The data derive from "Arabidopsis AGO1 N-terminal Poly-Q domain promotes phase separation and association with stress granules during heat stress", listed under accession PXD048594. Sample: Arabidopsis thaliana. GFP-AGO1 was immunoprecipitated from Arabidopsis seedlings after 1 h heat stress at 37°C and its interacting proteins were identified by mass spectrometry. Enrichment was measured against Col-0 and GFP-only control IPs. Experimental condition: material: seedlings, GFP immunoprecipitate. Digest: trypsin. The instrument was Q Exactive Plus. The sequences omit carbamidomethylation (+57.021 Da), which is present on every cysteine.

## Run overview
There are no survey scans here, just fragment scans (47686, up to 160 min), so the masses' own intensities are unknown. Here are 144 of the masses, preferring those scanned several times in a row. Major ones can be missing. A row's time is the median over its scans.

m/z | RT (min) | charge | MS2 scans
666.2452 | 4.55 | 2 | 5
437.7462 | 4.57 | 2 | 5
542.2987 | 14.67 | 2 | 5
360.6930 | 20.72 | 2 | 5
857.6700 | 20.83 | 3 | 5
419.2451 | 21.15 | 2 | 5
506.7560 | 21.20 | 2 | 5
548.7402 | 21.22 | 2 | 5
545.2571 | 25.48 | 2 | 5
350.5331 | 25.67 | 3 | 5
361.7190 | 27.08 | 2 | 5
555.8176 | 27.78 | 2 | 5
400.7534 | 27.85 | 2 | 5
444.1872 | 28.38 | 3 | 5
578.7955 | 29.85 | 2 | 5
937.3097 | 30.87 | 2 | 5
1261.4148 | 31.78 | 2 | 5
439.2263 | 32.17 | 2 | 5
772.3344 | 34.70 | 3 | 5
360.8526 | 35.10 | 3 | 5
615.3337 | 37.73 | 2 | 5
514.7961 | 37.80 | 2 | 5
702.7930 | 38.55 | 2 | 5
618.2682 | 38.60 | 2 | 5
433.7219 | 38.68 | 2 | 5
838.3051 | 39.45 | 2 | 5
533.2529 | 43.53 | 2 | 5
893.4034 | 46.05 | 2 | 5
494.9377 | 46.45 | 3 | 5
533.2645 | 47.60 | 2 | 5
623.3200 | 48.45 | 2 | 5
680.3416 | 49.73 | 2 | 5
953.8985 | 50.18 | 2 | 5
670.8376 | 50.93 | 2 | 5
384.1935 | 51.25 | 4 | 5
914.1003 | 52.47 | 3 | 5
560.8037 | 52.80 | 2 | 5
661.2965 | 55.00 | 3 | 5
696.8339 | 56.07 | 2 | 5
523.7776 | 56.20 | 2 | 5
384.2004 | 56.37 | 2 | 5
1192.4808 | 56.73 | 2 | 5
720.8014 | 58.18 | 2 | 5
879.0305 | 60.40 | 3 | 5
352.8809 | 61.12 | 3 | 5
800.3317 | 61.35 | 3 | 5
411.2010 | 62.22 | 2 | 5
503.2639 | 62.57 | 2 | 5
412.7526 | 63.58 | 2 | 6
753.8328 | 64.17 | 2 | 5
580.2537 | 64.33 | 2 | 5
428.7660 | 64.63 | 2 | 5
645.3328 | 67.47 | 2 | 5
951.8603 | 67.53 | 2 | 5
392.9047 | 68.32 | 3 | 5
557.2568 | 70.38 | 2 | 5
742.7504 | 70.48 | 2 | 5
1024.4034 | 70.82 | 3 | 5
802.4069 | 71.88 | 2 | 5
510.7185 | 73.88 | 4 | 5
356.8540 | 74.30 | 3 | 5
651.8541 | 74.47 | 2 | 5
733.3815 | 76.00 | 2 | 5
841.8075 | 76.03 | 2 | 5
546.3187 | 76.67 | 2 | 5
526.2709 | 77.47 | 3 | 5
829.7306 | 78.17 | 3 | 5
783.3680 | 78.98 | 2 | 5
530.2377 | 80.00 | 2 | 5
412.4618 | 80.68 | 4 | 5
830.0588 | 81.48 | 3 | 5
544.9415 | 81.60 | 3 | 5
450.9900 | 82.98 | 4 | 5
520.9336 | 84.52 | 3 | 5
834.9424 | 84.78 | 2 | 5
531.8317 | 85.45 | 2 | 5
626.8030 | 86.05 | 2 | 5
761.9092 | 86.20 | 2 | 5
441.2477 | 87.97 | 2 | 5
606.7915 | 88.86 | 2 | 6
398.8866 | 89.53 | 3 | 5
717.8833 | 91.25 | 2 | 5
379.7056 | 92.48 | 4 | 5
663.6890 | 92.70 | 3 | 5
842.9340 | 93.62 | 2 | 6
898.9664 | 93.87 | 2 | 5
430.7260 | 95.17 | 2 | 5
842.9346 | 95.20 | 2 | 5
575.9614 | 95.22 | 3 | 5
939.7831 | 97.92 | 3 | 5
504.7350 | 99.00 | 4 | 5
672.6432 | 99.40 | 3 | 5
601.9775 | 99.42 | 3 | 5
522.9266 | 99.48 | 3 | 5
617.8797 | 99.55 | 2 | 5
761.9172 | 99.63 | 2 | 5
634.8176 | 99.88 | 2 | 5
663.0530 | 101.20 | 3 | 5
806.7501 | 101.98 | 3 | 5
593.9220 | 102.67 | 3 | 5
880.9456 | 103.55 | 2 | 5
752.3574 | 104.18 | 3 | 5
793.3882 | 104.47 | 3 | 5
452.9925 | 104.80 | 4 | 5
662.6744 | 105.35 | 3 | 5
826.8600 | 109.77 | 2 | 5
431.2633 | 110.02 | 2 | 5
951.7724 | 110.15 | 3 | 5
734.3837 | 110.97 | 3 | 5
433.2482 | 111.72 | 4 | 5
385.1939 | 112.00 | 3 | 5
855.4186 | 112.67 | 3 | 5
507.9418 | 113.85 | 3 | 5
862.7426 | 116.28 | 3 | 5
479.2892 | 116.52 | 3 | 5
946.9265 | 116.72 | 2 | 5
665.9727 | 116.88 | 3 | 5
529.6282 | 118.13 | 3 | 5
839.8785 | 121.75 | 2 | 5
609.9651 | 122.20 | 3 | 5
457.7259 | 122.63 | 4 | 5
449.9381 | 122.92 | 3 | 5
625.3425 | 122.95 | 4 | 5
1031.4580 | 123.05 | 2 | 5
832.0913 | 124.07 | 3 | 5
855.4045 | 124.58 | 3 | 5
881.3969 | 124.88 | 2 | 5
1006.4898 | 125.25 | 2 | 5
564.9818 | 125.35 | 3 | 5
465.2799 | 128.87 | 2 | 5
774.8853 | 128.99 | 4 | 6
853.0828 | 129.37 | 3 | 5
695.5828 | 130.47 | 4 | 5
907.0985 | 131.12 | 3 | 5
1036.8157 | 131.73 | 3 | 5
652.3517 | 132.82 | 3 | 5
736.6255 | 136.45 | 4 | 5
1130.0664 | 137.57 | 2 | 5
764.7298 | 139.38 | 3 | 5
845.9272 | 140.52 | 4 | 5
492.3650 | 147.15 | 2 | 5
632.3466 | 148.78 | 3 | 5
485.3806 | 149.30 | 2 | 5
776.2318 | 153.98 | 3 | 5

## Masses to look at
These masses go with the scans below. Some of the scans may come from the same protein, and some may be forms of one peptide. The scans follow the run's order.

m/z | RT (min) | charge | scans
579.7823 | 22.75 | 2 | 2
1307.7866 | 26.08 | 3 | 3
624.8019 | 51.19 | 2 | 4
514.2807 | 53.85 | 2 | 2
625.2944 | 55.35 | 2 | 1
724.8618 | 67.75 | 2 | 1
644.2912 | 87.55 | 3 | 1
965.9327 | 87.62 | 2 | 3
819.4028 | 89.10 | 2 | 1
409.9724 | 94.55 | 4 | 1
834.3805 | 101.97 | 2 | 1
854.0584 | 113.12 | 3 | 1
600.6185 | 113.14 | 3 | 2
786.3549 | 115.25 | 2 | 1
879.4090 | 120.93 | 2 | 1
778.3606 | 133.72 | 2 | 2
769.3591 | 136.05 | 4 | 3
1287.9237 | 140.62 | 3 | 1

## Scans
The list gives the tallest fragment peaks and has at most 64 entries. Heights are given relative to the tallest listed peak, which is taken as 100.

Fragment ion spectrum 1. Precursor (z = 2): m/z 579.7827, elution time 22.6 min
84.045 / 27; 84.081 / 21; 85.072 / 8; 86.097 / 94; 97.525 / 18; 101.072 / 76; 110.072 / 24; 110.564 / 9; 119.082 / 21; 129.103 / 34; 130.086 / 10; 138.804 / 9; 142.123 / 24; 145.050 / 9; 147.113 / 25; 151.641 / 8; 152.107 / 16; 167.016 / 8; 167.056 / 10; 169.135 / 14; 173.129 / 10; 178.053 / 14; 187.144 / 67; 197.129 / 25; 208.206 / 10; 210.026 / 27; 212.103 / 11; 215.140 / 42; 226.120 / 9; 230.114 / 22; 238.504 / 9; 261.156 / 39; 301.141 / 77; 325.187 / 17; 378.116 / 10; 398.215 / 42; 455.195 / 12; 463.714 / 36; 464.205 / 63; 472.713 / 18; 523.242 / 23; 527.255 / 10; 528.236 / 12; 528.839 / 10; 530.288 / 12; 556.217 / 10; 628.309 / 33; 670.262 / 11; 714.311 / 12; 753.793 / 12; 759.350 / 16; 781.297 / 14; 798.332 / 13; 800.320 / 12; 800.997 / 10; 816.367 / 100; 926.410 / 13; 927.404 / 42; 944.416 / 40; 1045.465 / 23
Matched peaks: 147.113 = y1+, 261.156 = y2+, 398.215 = y3+, 527.255 = y4+, 628.309 = y5+, 759.350 = y6+, 816.367 = y7+, 944.416 = y8+, 472.713 = y8++, 1045.465 = y9+, 523.242 = y9++, 215.140 = b2+, 129.103 = y1-H2O+, 130.086 = y1-NH3+, 926.410 = y8-H2O+, 927.404 = y8-NH3+, 463.714 = y8-H2O++, 464.205 = y8-NH3++, 197.129 = b2-H2O+, 325.187 = b3-H2O+, 187.144 = a2+, 212.103 = int TQ-H2O, 230.114 = int TQ, 84.045 = imm. E-H2O, 84.081 = imm. K-NH3, 86.097 = imm. L/I, 101.072 = imm. Q, 110.072 = imm. H
Candidates, best first:
- LTQGMTEHNK: confident
Protein: hypothetical protein (AT9943_LOCUS8433, A0A7G2EF98)

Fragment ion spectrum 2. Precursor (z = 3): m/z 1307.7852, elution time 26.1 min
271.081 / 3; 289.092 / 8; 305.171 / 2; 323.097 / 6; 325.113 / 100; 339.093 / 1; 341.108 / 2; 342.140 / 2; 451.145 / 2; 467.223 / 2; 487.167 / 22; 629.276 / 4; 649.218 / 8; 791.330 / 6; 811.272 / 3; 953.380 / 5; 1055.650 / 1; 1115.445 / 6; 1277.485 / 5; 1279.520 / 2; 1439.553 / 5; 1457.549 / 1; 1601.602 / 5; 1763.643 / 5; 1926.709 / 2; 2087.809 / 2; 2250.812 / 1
Matched peaks: -
Candidates, best first: no peptide assigned

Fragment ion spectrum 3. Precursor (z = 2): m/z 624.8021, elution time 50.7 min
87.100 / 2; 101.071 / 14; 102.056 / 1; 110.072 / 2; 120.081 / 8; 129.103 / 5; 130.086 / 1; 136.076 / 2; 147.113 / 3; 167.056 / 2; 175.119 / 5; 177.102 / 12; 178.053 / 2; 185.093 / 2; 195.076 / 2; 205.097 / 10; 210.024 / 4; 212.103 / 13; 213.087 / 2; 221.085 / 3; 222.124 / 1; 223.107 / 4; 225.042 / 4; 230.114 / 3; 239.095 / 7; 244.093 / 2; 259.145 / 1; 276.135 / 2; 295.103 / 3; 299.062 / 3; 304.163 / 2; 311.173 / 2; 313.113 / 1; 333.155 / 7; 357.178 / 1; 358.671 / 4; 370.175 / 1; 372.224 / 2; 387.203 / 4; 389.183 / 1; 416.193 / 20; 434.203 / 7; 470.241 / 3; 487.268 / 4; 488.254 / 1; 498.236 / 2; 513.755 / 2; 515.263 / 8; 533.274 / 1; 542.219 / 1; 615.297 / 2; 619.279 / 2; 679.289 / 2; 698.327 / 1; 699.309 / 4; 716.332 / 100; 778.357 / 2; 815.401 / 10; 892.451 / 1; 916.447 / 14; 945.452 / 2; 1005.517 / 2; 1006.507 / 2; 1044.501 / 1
Matched peaks: 175.119 = y1+, 304.163 = y2+, 619.279 = y5+, 716.332 = y6+, 358.671 = y6++, 815.401 = y7+, 916.447 = y8+, 1044.501 = y9+, 205.097 = b2+, 333.155 = b3+, 434.203 = b4+, 533.274 = b5+, 698.327 = y6-H2O+, 699.309 = y6-NH3+, 513.755 = y9-H2O++, 416.193 = b4-H2O+, 515.263 = b5-H2O+, 177.102 = a2+, 185.093 = int PS, 212.103 = int QT-H2O, 230.114 = int QT, 244.093 = int NE, 276.135 = int FQ, 542.219 = int PSNNE, 101.071 = imm. Q, 102.056 = imm. E, 120.081 = imm. F
Candidates, best first:
- GFQTVPSNNER: confident
Protein: Uncharacterized protein (At1g29090, A0A178W9Z1)

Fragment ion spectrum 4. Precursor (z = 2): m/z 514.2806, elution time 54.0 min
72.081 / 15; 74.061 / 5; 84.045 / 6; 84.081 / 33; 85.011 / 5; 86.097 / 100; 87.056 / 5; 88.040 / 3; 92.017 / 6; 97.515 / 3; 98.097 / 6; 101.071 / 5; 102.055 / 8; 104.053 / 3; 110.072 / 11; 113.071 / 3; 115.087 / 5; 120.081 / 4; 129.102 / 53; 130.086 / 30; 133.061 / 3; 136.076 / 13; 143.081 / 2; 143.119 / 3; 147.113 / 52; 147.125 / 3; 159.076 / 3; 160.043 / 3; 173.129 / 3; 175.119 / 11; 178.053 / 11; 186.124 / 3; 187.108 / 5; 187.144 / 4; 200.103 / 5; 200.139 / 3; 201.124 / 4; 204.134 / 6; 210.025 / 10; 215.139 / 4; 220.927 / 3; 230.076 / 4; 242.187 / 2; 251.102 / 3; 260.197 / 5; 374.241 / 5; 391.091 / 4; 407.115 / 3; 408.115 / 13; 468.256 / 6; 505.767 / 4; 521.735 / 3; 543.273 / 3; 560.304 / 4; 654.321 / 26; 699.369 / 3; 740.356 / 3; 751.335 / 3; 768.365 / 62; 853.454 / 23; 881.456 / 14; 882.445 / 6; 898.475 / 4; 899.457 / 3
Matched peaks: 147.113 = y1+, 260.197 = y2+, 374.241 = y3+, 560.304 = y5+, 468.256 = b4+, 654.321 = b6+, 768.365 = b7+, 881.456 = b8+, 129.102 = y1-H2O+, 130.086 = y1-NH3+, 242.187 = y2-H2O+, 543.273 = y5-NH3+, 751.335 = b7-NH3+, 84.045 = a1+, 853.454 = a8+, 505.767 = precursor-NH3++, 173.129 = int SL-CO, 201.124 = int SL, 230.076 = int DN, 84.081 = imm. K-NH3, 86.097 = imm. L/I, 87.056 = imm. N, 88.040 = imm. D, 101.071 = imm. Q
Candidates, best first:
- (pyro)-QSLRADNIK: confident
Protein: Eukaryotic initiation factor 4A-1 (EIF4A1, P41376)

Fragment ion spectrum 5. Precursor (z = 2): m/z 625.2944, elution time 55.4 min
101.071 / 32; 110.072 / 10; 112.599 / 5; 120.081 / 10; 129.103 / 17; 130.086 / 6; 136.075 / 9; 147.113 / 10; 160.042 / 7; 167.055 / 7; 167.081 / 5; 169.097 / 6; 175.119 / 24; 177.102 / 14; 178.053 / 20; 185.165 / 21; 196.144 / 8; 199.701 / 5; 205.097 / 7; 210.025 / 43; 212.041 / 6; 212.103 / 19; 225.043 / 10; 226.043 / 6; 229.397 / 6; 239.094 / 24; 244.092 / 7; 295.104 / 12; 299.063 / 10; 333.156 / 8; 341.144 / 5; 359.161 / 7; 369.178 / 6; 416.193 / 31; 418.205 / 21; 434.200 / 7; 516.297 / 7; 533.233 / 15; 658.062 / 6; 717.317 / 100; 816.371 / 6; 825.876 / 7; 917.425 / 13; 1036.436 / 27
Compared with scan 3, this peptide measures about 0.98 Da heavier. The peaks in common include that scan's b2+, b3+, b4+ and y1+. Moved by the same mass, divided by the ion's charge: scan 3's y6+ to 717.317, y6++ to 359.161, y8+ to 917.425.
Matched peaks: 175.119 = y1+, 418.205 = y3+, 533.233 = y4+, 717.317 = y6+, 359.161 = y6++, 917.425 = y8+, 205.097 = b2+, 333.156 = b3+, 434.200 = b4+, 416.193 = b4-H2O+, 177.102 = a2+, 244.092 = int NE, 101.071 = imm. Q, 120.081 = imm. F
Candidates, best first:
- GFQTVPSN(deam)NER: confident
Protein: Uncharacterized protein (At1g29090, A0A178W9Z1)

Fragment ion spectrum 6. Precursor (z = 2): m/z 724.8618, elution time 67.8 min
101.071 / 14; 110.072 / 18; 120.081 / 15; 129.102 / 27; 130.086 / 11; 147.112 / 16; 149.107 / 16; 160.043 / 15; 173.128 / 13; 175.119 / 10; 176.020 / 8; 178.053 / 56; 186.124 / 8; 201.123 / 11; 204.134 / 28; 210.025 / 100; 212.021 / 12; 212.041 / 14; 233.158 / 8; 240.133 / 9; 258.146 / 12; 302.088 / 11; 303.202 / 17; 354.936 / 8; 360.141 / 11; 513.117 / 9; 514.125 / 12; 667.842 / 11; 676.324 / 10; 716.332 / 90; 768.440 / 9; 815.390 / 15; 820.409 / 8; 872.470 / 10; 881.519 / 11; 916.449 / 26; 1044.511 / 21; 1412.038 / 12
Compared with scan 3, this peptide measures about 200.12 Da heavier. The peaks in common include that scan's y1+, y6+, y7+, y8+ and y9+.
Matched peaks: 175.119 = y1+, 716.332 = y6+, 815.390 = y7+, 916.449 = y8+, 1044.511 = y9+, 201.123 = b2+, 258.146 = b3+, 240.133 = b3-H2O+, 173.128 = a2+, 101.071 = imm. Q, 120.081 = imm. F
Candidates, best first:
- ISGFQTVPSNNER: confident
Protein: a variant or close relative of Uncharacterized protein (At1g29090, A0A178W9Z1)

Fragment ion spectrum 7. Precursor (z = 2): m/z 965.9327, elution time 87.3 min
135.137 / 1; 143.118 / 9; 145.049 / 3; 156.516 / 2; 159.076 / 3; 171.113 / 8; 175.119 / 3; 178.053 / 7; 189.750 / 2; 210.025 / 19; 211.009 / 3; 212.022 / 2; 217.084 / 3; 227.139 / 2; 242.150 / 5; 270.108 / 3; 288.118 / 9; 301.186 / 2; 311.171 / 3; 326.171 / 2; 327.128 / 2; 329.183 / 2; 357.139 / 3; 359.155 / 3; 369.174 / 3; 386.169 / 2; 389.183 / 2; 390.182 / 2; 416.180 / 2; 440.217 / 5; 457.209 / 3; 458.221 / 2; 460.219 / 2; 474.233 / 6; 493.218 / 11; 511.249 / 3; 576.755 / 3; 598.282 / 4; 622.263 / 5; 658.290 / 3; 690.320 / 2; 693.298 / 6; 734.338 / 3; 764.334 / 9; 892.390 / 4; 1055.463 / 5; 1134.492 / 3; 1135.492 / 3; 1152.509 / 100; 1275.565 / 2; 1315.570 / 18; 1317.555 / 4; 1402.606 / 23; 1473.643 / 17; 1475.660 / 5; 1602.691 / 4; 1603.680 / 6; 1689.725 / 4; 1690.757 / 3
Matched peaks: 175.119 = y1+, 493.218 = y4+, 622.263 = y5+, 693.298 = y6+, 764.334 = y7+, 892.390 = y8+, 1055.463 = y9+, 1152.509 = y10+, 576.755 = y10++, 1315.570 = y11+, 658.290 = y11++, 1402.606 = y12+, 1473.643 = y13+, 1602.691 = y14+, 1689.725 = y15+, 171.113 = b2+, 242.150 = b3+, 329.183 = b4+, 458.221 = b5+, 1134.492 = y10-H2O+, 1135.492 = y10-NH3+, 311.171 = b4-H2O+, 440.217 = b5-H2O+, 511.249 = b6-H2O+, 598.282 = b7-H2O+, 143.118 = a2+, 301.186 = a4+, 159.076 = int AS, 217.084 = int SE, 270.108 = int ASE-H2O, 288.118 = int ASE, 359.155 = int ASEA, 389.183 = int PYQ, 460.219 = int PYQA
Candidates, best first:
- GIASEASYPYQAAEGTCR: confident
Protein: Uncharacterized protein (At1g29090, A0A178W9Z1)

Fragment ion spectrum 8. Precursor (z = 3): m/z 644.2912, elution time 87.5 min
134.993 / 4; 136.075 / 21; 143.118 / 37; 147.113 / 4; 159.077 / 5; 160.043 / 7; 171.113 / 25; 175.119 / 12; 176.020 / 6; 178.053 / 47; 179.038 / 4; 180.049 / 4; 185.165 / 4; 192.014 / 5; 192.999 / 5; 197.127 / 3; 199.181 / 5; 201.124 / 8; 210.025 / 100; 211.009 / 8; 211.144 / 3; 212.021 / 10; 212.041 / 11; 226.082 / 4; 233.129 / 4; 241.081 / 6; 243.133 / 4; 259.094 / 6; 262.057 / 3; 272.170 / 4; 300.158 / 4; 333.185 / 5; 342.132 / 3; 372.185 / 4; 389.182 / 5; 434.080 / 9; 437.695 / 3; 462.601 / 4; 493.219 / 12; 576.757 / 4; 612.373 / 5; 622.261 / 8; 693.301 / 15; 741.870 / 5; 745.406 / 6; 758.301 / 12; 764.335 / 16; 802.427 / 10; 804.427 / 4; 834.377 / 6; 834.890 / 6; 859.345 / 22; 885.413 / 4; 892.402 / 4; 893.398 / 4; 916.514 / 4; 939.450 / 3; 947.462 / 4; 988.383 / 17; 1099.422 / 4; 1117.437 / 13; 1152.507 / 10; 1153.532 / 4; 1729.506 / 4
Same neutral mass as scan 7, in a different charge state and at about the same time. Shared peaks include scan 7's y1+, y4+, y5+, y6+, y7+, y8+, y10+ and y10++.
Matched peaks: 175.119 = y1+, 493.219 = y4+, 622.261 = y5+, 693.301 = y6+, 764.335 = y7+, 892.402 = y8+, 1152.507 = y10+, 576.757 = y10++, 171.113 = b2+, 437.695 = y8-H2O++, 143.118 = a2+, 389.182 = int PYQ, 136.075 = imm. Y, 893.398 = y8+ isotope
Candidates, best first:
- GIASEASYPYQAAEGTCR: probable
Protein: Uncharacterized protein (At1g29090, A0A178W9Z1)

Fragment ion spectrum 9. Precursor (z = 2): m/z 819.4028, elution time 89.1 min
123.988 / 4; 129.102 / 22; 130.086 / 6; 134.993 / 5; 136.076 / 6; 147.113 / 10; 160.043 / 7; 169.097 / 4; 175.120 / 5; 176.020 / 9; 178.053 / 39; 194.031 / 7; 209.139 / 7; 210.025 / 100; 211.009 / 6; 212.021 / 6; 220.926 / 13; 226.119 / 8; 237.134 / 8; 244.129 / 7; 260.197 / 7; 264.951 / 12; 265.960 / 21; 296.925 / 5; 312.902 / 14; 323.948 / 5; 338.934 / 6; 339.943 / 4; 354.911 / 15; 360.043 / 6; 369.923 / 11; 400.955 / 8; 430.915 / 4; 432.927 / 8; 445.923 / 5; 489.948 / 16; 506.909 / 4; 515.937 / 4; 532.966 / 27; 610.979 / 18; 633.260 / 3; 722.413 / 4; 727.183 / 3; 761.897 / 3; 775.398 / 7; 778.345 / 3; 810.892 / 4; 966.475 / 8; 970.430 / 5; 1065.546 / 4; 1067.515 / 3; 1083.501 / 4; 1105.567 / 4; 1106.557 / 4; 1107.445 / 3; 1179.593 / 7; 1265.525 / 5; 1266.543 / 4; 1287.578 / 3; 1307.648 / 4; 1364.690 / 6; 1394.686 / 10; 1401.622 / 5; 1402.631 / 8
Matched peaks: 147.113 = y1+, 260.197 = y2+, 722.413 = y6+, 966.475 = y8+, 1065.546 = y9+, 1179.593 = y10+, 1307.648 = y11+, 1394.686 = y12+, 761.897 = y13++, 244.129 = b2+, 1265.525 = b11+, 633.260 = b11++, 129.102 = y1-H2O+, 130.086 = y1-NH3+, 226.119 = b2-H2O+, 810.892 = precursor-NH3++, 136.076 = imm. Y
Candidates, best first:
- DKSQNVEDYEGIIK: confident
Protein: hypothetical protein (AT9943_LOCUS8433, A0A7G2EF98)

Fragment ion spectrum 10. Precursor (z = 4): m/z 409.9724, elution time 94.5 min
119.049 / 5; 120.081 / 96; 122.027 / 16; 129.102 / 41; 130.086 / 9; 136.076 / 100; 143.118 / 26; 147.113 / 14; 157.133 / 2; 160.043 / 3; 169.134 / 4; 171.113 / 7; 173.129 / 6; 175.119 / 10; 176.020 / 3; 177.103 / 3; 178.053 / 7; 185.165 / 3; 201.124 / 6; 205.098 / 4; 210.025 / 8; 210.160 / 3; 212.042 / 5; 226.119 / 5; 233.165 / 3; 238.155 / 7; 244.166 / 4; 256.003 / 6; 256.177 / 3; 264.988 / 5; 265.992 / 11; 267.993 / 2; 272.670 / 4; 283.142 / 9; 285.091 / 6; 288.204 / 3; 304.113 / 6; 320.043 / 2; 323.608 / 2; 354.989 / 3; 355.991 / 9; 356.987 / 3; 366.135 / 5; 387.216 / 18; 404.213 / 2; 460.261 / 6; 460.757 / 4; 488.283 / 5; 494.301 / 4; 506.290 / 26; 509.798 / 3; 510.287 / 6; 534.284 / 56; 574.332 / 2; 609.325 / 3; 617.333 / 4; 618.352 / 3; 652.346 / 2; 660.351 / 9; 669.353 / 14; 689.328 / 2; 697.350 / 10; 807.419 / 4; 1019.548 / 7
Matched peaks: 147.113 = y1+, 494.301 = y4+, 609.325 = y5+, 1019.548 = y9+, 510.287 = y9++, 574.332 = y10++, 660.351 = y12++, 205.098 = b2+, 129.102 = y1-H2O+, 130.086 = y1-NH3+, 177.103 = a2+, 283.142 = int PAN, 689.328 = int PANKDY, 120.081 = imm. F, 136.076 = imm. Y
Candidates, best first:
- FGLGDKPANKDYALK: confident
Protein: Soluble inorganic pyrophosphatase 6, chloroplastic (PPA6, Q9LXC9)

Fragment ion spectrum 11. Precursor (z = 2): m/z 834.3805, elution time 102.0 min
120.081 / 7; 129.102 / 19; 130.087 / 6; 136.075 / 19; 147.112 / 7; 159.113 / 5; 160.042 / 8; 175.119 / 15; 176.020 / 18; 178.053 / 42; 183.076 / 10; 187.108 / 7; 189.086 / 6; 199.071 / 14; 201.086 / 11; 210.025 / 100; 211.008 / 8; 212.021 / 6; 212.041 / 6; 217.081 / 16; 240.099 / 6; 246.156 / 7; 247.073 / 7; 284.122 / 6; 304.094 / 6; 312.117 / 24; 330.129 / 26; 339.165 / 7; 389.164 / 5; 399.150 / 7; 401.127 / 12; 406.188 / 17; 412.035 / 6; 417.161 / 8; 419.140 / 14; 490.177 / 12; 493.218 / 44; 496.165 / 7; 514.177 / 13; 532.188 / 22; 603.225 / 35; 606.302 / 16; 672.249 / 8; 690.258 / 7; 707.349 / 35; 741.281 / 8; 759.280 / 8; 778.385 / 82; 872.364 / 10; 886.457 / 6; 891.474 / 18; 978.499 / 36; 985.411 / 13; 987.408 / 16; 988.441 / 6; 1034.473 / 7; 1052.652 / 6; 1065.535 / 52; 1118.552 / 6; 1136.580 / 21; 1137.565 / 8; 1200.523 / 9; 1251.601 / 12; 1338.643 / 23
Matched peaks: 175.119 = y1+, 246.156 = y2+, 406.188 = y3+, 493.218 = y4+, 606.302 = y5+, 707.349 = y6+, 778.385 = y7+, 891.474 = y8+, 978.499 = y9+, 1065.535 = y10+, 1136.580 = y11+, 1251.601 = y12+, 1338.643 = y13+, 201.086 = b2+, 330.129 = b3+, 417.161 = b4+, 532.188 = b5+, 603.225 = b6+, 690.258 = b7+, 389.164 = y3-NH3+, 1118.552 = y11-H2O+, 183.076 = b2-H2O+, 312.117 = b3-H2O+, 399.150 = b4-H2O+, 514.177 = b5-H2O+, 672.249 = b7-H2O+, 759.280 = b8-H2O+, 872.364 = b9-H2O+, 189.086 = int SE-CO, 199.071 = int SE-H2O, 217.081 = int SE, 419.140 = int SESD
Candidates, best first:
- (ac)-ASESDASSIATLSCAR: confident
Protein: Methionine aminopeptidase 1A (MAP1A, Q9SLN5)

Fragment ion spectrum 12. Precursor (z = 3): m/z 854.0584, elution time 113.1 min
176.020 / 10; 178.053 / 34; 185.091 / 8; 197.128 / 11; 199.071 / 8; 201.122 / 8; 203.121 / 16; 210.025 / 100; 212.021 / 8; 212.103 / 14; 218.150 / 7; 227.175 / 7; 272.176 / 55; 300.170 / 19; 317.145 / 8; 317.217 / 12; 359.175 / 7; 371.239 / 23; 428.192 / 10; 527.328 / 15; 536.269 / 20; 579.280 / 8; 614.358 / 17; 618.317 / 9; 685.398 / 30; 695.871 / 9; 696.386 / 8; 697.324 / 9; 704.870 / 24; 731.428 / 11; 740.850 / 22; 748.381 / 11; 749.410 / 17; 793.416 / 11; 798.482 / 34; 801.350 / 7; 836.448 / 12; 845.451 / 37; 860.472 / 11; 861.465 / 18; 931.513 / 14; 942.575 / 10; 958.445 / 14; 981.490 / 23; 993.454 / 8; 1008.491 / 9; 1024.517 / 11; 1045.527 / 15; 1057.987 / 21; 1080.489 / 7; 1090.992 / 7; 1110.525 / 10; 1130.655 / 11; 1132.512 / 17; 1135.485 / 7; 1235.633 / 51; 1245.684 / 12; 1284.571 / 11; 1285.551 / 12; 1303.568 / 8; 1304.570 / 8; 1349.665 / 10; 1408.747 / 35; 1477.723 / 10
Matched peaks: 579.280 = y5+, 793.416 = y7+, 981.490 = y9+, 1110.525 = y10+, 1057.987 = y19++, 1303.568 = b12+, 199.071 = b2-H2O+, 1285.551 = b12-H2O+, 1304.570 = b12+ isotope
Candidates, best first:
- ESTQPARMEESGFESTTISDVMK: probable
Protein: CBS domain-containing protein CBSX3, mitochondrial (CBSX3, Q9LEV3)

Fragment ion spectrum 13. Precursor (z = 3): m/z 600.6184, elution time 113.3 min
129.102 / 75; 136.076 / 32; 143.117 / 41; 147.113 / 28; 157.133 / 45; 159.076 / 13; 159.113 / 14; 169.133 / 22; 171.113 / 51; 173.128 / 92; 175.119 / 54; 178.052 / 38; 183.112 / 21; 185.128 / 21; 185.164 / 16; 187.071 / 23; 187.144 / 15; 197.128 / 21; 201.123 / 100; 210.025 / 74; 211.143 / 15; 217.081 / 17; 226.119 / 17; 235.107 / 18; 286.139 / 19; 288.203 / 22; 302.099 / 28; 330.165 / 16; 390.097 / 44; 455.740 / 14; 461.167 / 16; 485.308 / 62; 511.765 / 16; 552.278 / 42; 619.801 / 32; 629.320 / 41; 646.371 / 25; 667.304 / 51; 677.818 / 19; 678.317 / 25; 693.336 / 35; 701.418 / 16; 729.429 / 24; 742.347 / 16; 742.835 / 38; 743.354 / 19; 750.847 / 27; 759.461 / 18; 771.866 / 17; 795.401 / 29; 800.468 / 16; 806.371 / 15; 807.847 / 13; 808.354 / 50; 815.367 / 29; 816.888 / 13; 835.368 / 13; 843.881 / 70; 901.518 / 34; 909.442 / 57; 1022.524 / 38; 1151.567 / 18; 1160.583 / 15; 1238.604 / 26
Matched peaks: 175.119 = y1+, 552.278 = y4+, 667.304 = y5+, 795.401 = y6+, 909.442 = y7+, 1022.524 = y8+, 511.765 = y8++, 1151.567 = y9+, 1238.604 = y10+, 619.801 = y10++, 693.336 = y11++, 750.847 = y12++, 815.367 = y13++, 843.881 = y14++, 171.113 = b2+, 806.371 = y13-H2O++, 835.368 = y14-NH3++, 143.117 = a2+, 302.099 = int GED, 330.165 = int SEL
Candidates, best first:
- LGEDFSELNKDFTER: confident
Protein: hypothetical protein (AT9943_LOCUS8433, A0A7G2EF98)

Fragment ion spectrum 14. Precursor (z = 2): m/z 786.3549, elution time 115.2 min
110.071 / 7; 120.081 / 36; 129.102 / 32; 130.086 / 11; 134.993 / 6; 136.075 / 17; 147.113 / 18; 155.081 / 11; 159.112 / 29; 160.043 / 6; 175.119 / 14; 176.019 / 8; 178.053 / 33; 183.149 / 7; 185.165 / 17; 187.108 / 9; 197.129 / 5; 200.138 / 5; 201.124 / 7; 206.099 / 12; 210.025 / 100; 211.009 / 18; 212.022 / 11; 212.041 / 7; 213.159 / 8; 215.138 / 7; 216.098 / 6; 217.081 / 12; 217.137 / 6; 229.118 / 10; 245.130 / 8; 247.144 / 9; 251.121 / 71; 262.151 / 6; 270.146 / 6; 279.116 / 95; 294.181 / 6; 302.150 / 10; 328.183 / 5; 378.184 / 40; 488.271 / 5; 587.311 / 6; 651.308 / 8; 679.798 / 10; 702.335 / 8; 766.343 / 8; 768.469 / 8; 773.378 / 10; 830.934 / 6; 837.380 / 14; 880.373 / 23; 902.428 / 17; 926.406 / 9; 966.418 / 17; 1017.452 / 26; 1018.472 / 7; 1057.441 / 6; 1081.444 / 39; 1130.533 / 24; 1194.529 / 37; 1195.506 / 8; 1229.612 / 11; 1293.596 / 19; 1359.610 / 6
Matched peaks: 175.119 = y1+, 262.151 = y2+, 651.308 = y5+, 766.343 = y6+, 837.380 = y7+, 966.418 = y8+, 1081.444 = y9+, 1194.529 = y10+, 1293.596 = y11+, 279.116 = b2+, 378.184 = b3+, 587.311 = y5-CH4SO+, 702.335 = y6-CH4SO+, 773.378 = y7-CH4SO+, 1017.452 = y9-CH4SO+, 1130.533 = y10-CH4SO+, 251.121 = a2+, 120.081 = imm. F
Candidates, best first:
- MFVLDEADEM(ox)LSR: confident
Protein: Eukaryotic initiation factor 4A-2 (TIF4A-2, P41377) (or a close relative)

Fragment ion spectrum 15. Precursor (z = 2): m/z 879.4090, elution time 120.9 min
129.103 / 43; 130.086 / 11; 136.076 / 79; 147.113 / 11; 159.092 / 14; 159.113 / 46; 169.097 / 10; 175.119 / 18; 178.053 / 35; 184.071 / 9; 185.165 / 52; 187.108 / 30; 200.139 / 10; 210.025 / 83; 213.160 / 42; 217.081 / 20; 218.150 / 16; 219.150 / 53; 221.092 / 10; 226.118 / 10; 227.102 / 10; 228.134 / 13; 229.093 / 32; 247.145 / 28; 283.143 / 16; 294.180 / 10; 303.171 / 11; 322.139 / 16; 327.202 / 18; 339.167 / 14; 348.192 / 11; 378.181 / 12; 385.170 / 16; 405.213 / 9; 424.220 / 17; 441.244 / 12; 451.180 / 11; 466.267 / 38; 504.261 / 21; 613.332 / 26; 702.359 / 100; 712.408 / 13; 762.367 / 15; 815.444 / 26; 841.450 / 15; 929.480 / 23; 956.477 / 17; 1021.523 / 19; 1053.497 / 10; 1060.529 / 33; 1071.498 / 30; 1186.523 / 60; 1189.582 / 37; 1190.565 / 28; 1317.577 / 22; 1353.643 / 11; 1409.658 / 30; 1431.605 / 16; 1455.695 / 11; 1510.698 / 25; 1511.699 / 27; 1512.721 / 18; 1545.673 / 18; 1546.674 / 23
Matched peaks: 147.113 = y1+, 218.150 = y2+, 466.267 = y4+, 613.332 = y5+, 712.408 = y6+, 841.450 = y7+, 956.477 = y8+, 1071.498 = y9+, 1186.523 = y10+, 1317.577 = y11+, 1431.605 = y12+, 1545.673 = y13+, 213.160 = b2+, 327.202 = b3+, 441.244 = b4+, 129.103 = y1-H2O+, 130.086 = y1-NH3+, 200.139 = y2-H2O+, 348.192 = y3-NH3+, 1053.497 = y9-H2O+, 424.220 = b4-NH3+, 185.165 = a2+, 1546.674 = y13+ isotope
Candidates, best first:
- VLNNMDDDEVFTFAK: confident
Protein: Pyridoxal 5'-phosphate synthase-like subunit PDX1.2 (PDX12, Q9ZNR6)

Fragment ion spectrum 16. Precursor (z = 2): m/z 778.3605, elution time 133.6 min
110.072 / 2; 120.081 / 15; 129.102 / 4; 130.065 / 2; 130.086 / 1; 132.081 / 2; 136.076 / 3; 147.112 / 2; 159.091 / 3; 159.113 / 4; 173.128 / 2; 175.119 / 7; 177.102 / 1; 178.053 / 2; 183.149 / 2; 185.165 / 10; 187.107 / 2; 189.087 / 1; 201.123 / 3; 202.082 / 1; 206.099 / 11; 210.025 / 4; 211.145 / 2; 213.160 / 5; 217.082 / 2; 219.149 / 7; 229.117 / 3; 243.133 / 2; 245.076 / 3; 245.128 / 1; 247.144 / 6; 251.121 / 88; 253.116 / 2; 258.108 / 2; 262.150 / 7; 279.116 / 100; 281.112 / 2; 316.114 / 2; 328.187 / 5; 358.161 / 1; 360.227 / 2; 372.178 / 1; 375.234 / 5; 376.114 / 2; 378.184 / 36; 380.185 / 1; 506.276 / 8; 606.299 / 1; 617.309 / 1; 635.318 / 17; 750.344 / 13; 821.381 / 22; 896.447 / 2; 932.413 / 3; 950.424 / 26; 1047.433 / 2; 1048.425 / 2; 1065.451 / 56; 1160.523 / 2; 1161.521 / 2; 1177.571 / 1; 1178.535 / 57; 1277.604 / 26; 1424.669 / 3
Relative to scan 14, the neutral mass is about 15.99 Da lighter. The peaks in common include scan 14's b2+, b3+, y1+ and y2+. Shifted by that mass: scan 14's y5+ to 635.318, y6+ to 750.344, y7+ to 821.381, y8+ to 950.424, y9+ to 1065.451.
Matched peaks: 175.119 = y1+, 262.150 = y2+, 375.234 = y3+, 506.276 = y4+, 635.318 = y5+, 750.344 = y6+, 821.381 = y7+, 950.424 = y8+, 1065.451 = y9+, 1178.535 = y10+, 1277.604 = y11+, 1424.669 = y12+, 279.116 = b2+, 378.184 = b3+, 606.299 = b5+, 245.128 = y2-NH3+, 617.309 = y5-H2O+, 932.413 = y8-H2O+, 1047.433 = y9-H2O+, 1048.425 = y9-NH3+, 1160.523 = y10-H2O+, 251.121 = a2+, 173.128 = int LS-CO, 185.165 = int VL-CO, 201.123 = int LS, 213.160 = int VL, 217.082 = int DE-CO, 219.149 = int FV-CO, 229.117 = int LD, 245.076 = int DE, 247.144 = int FV, 316.114 = int DEA, 328.187 = int VLD, 358.161 = int LDE, 360.227 = int FVL, 376.114 = int DEM, 120.081 = imm. F, 1161.521 = y10-H2O+ isotope
Candidates, best first:
- MFVLDEADEMLSR: confident
Protein: Eukaryotic initiation factor 4A-2 (TIF4A-2, P41377) (or a close relative)

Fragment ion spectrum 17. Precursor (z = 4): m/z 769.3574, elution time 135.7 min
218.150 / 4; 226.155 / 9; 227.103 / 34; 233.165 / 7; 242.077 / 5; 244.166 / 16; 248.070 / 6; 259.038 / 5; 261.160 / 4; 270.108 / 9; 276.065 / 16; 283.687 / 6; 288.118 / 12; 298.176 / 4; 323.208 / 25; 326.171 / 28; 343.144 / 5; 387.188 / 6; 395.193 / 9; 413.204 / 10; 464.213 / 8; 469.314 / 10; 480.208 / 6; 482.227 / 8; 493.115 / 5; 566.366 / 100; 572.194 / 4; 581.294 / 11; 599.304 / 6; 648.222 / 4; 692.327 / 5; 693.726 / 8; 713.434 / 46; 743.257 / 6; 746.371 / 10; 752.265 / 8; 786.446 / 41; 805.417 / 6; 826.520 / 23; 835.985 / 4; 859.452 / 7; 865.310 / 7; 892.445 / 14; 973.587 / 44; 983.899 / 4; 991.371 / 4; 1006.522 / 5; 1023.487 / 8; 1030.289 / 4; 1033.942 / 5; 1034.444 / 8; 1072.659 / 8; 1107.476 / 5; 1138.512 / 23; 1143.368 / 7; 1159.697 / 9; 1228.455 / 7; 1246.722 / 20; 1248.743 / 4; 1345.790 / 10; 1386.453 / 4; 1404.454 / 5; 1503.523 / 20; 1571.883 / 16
Matched peaks: -
Candidates, best first: unassigned

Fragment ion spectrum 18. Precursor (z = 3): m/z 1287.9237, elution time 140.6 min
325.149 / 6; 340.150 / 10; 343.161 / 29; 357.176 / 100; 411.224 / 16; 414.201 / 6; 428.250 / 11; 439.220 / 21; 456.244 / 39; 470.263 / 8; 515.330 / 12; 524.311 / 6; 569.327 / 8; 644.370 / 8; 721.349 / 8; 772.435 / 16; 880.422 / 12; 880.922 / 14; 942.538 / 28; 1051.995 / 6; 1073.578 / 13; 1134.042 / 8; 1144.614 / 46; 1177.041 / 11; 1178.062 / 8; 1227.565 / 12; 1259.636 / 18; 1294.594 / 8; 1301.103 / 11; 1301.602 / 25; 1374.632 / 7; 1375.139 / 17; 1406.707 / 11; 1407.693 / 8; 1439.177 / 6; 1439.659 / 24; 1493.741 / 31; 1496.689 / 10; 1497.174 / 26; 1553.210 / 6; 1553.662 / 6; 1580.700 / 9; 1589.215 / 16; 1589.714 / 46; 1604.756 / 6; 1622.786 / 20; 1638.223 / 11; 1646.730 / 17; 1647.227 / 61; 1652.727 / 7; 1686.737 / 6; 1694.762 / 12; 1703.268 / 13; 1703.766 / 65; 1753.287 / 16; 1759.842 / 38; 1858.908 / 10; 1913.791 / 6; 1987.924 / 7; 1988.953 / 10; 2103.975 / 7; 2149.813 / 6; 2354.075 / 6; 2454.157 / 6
Matched peaks: 515.330 = y4+, 644.370 = y5+, 772.435 = y6+, 942.538 = y8+, 1073.578 = y9+, 1144.614 = y10+, 1259.636 = y11+, 1406.707 = y12+, 1493.741 = y13+, 1622.786 = y14+, 1759.842 = y15+, 880.422 = y15++, 1858.908 = y16+, 1051.995 = y18++, 1177.041 = y20++, 1227.565 = y21++, 1301.103 = y22++, 1374.632 = y23++, 1589.215 = y27++, 1646.730 = y28++, 1703.268 = y29++, 357.176 = b3+, 456.244 = b4+, 569.327 = b5+, 1604.756 = y14-H2O+, 1580.700 = y27-NH3++, 1638.223 = y28-NH3++, 1694.762 = y29-NH3++, 340.150 = b3-NH3+, 439.220 = b4-NH3+, 428.250 = a4+, 325.149 = int NEV-H2O, 343.161 = int NEV, 414.201 = int LDGQ, 470.263 = int ENLL, 880.922 = y15++ isotope, 1301.602 = y22++ isotope, 1375.139 = y23++ isotope, 1589.714 = y27++ isotope, 1647.227 = y28++ isotope, 1703.766 = y29++ isotope
Candidates, best first:
- LNEVLDGQDEFFTSYDEVHESFDAMGLQENLLR isolated at M+1: likely
- LNEVLDGQ(deam)DEFFTSYDEVHESFDAMGLQENLLR: unlikely
Protein: Eukaryotic initiation factor 4A-2 (TIF4A-2, P41377)

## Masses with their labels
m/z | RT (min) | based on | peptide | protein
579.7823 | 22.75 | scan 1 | LTQGMTEHNK | hypothetical protein (A0A7G2EF98)
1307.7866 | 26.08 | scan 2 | no label | -
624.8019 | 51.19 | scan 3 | GFQTVPSNNER | Uncharacterized protein (A0A178W9Z1)
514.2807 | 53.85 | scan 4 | (pyro)-QSLRADNIK | EIF4A1
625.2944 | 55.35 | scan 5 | GFQTVPSN(deam)NER | Uncharacterized protein (A0A178W9Z1)
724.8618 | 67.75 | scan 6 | ISGFQTVPSNNER | a variant or close relative of Uncharacterized protein (A0A178W9Z1)
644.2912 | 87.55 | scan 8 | GIASEASYPYQAAEGTCR | Uncharacterized protein (A0A178W9Z1)
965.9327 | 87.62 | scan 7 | GIASEASYPYQAAEGTCR | Uncharacterized protein (A0A178W9Z1)
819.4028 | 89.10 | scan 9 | DKSQNVEDYEGIIK | hypothetical protein (A0A7G2EF98)
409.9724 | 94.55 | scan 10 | FGLGDKPANKDYALK | PPA6
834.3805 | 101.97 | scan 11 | (ac)-ASESDASSIATLSCAR | MAP1A
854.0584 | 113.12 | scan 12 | ESTQPARMEESGFESTTISDVMK | CBSX3
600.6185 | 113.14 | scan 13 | LGEDFSELNKDFTER | hypothetical protein (A0A7G2EF98)
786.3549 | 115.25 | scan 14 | MFVLDEADEM(ox)LSR | TIF4A-2 (or a close relative)
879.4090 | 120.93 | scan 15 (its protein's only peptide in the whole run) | VLNNMDDDEVFTFAK | PDX12 (rests on one peptide)
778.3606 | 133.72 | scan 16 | MFVLDEADEMLSR | TIF4A-2 (or a close relative)
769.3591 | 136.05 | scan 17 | no label | -
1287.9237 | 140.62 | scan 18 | LNEVLDGQDEFFTSYDEVHESFDAMGLQENLLR isolated at M+1 (uncertain) | TIF4A-2

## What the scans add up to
- Scans 1, 9 and 13: 3 peptides of hypothetical protein (AT9943_LOCUS8433, A0A7G2EF98). These scans cover residues 27-40, 378-392 and 407-416 of its 1652 residues.
- Scans 3, 5, 6, 7 and 8: 3 peptides of Uncharacterized protein (At1g29090, A0A178W9Z1) or of its close relatives.
- Scans 14, 16 and 18: 2 peptides of Eukaryotic initiation factor 4A-2 (TIF4A-2, P41377). These scans cover residues 20-52 and 184-196 of its 412 residues. 1 of the peptides could also come from a close relative.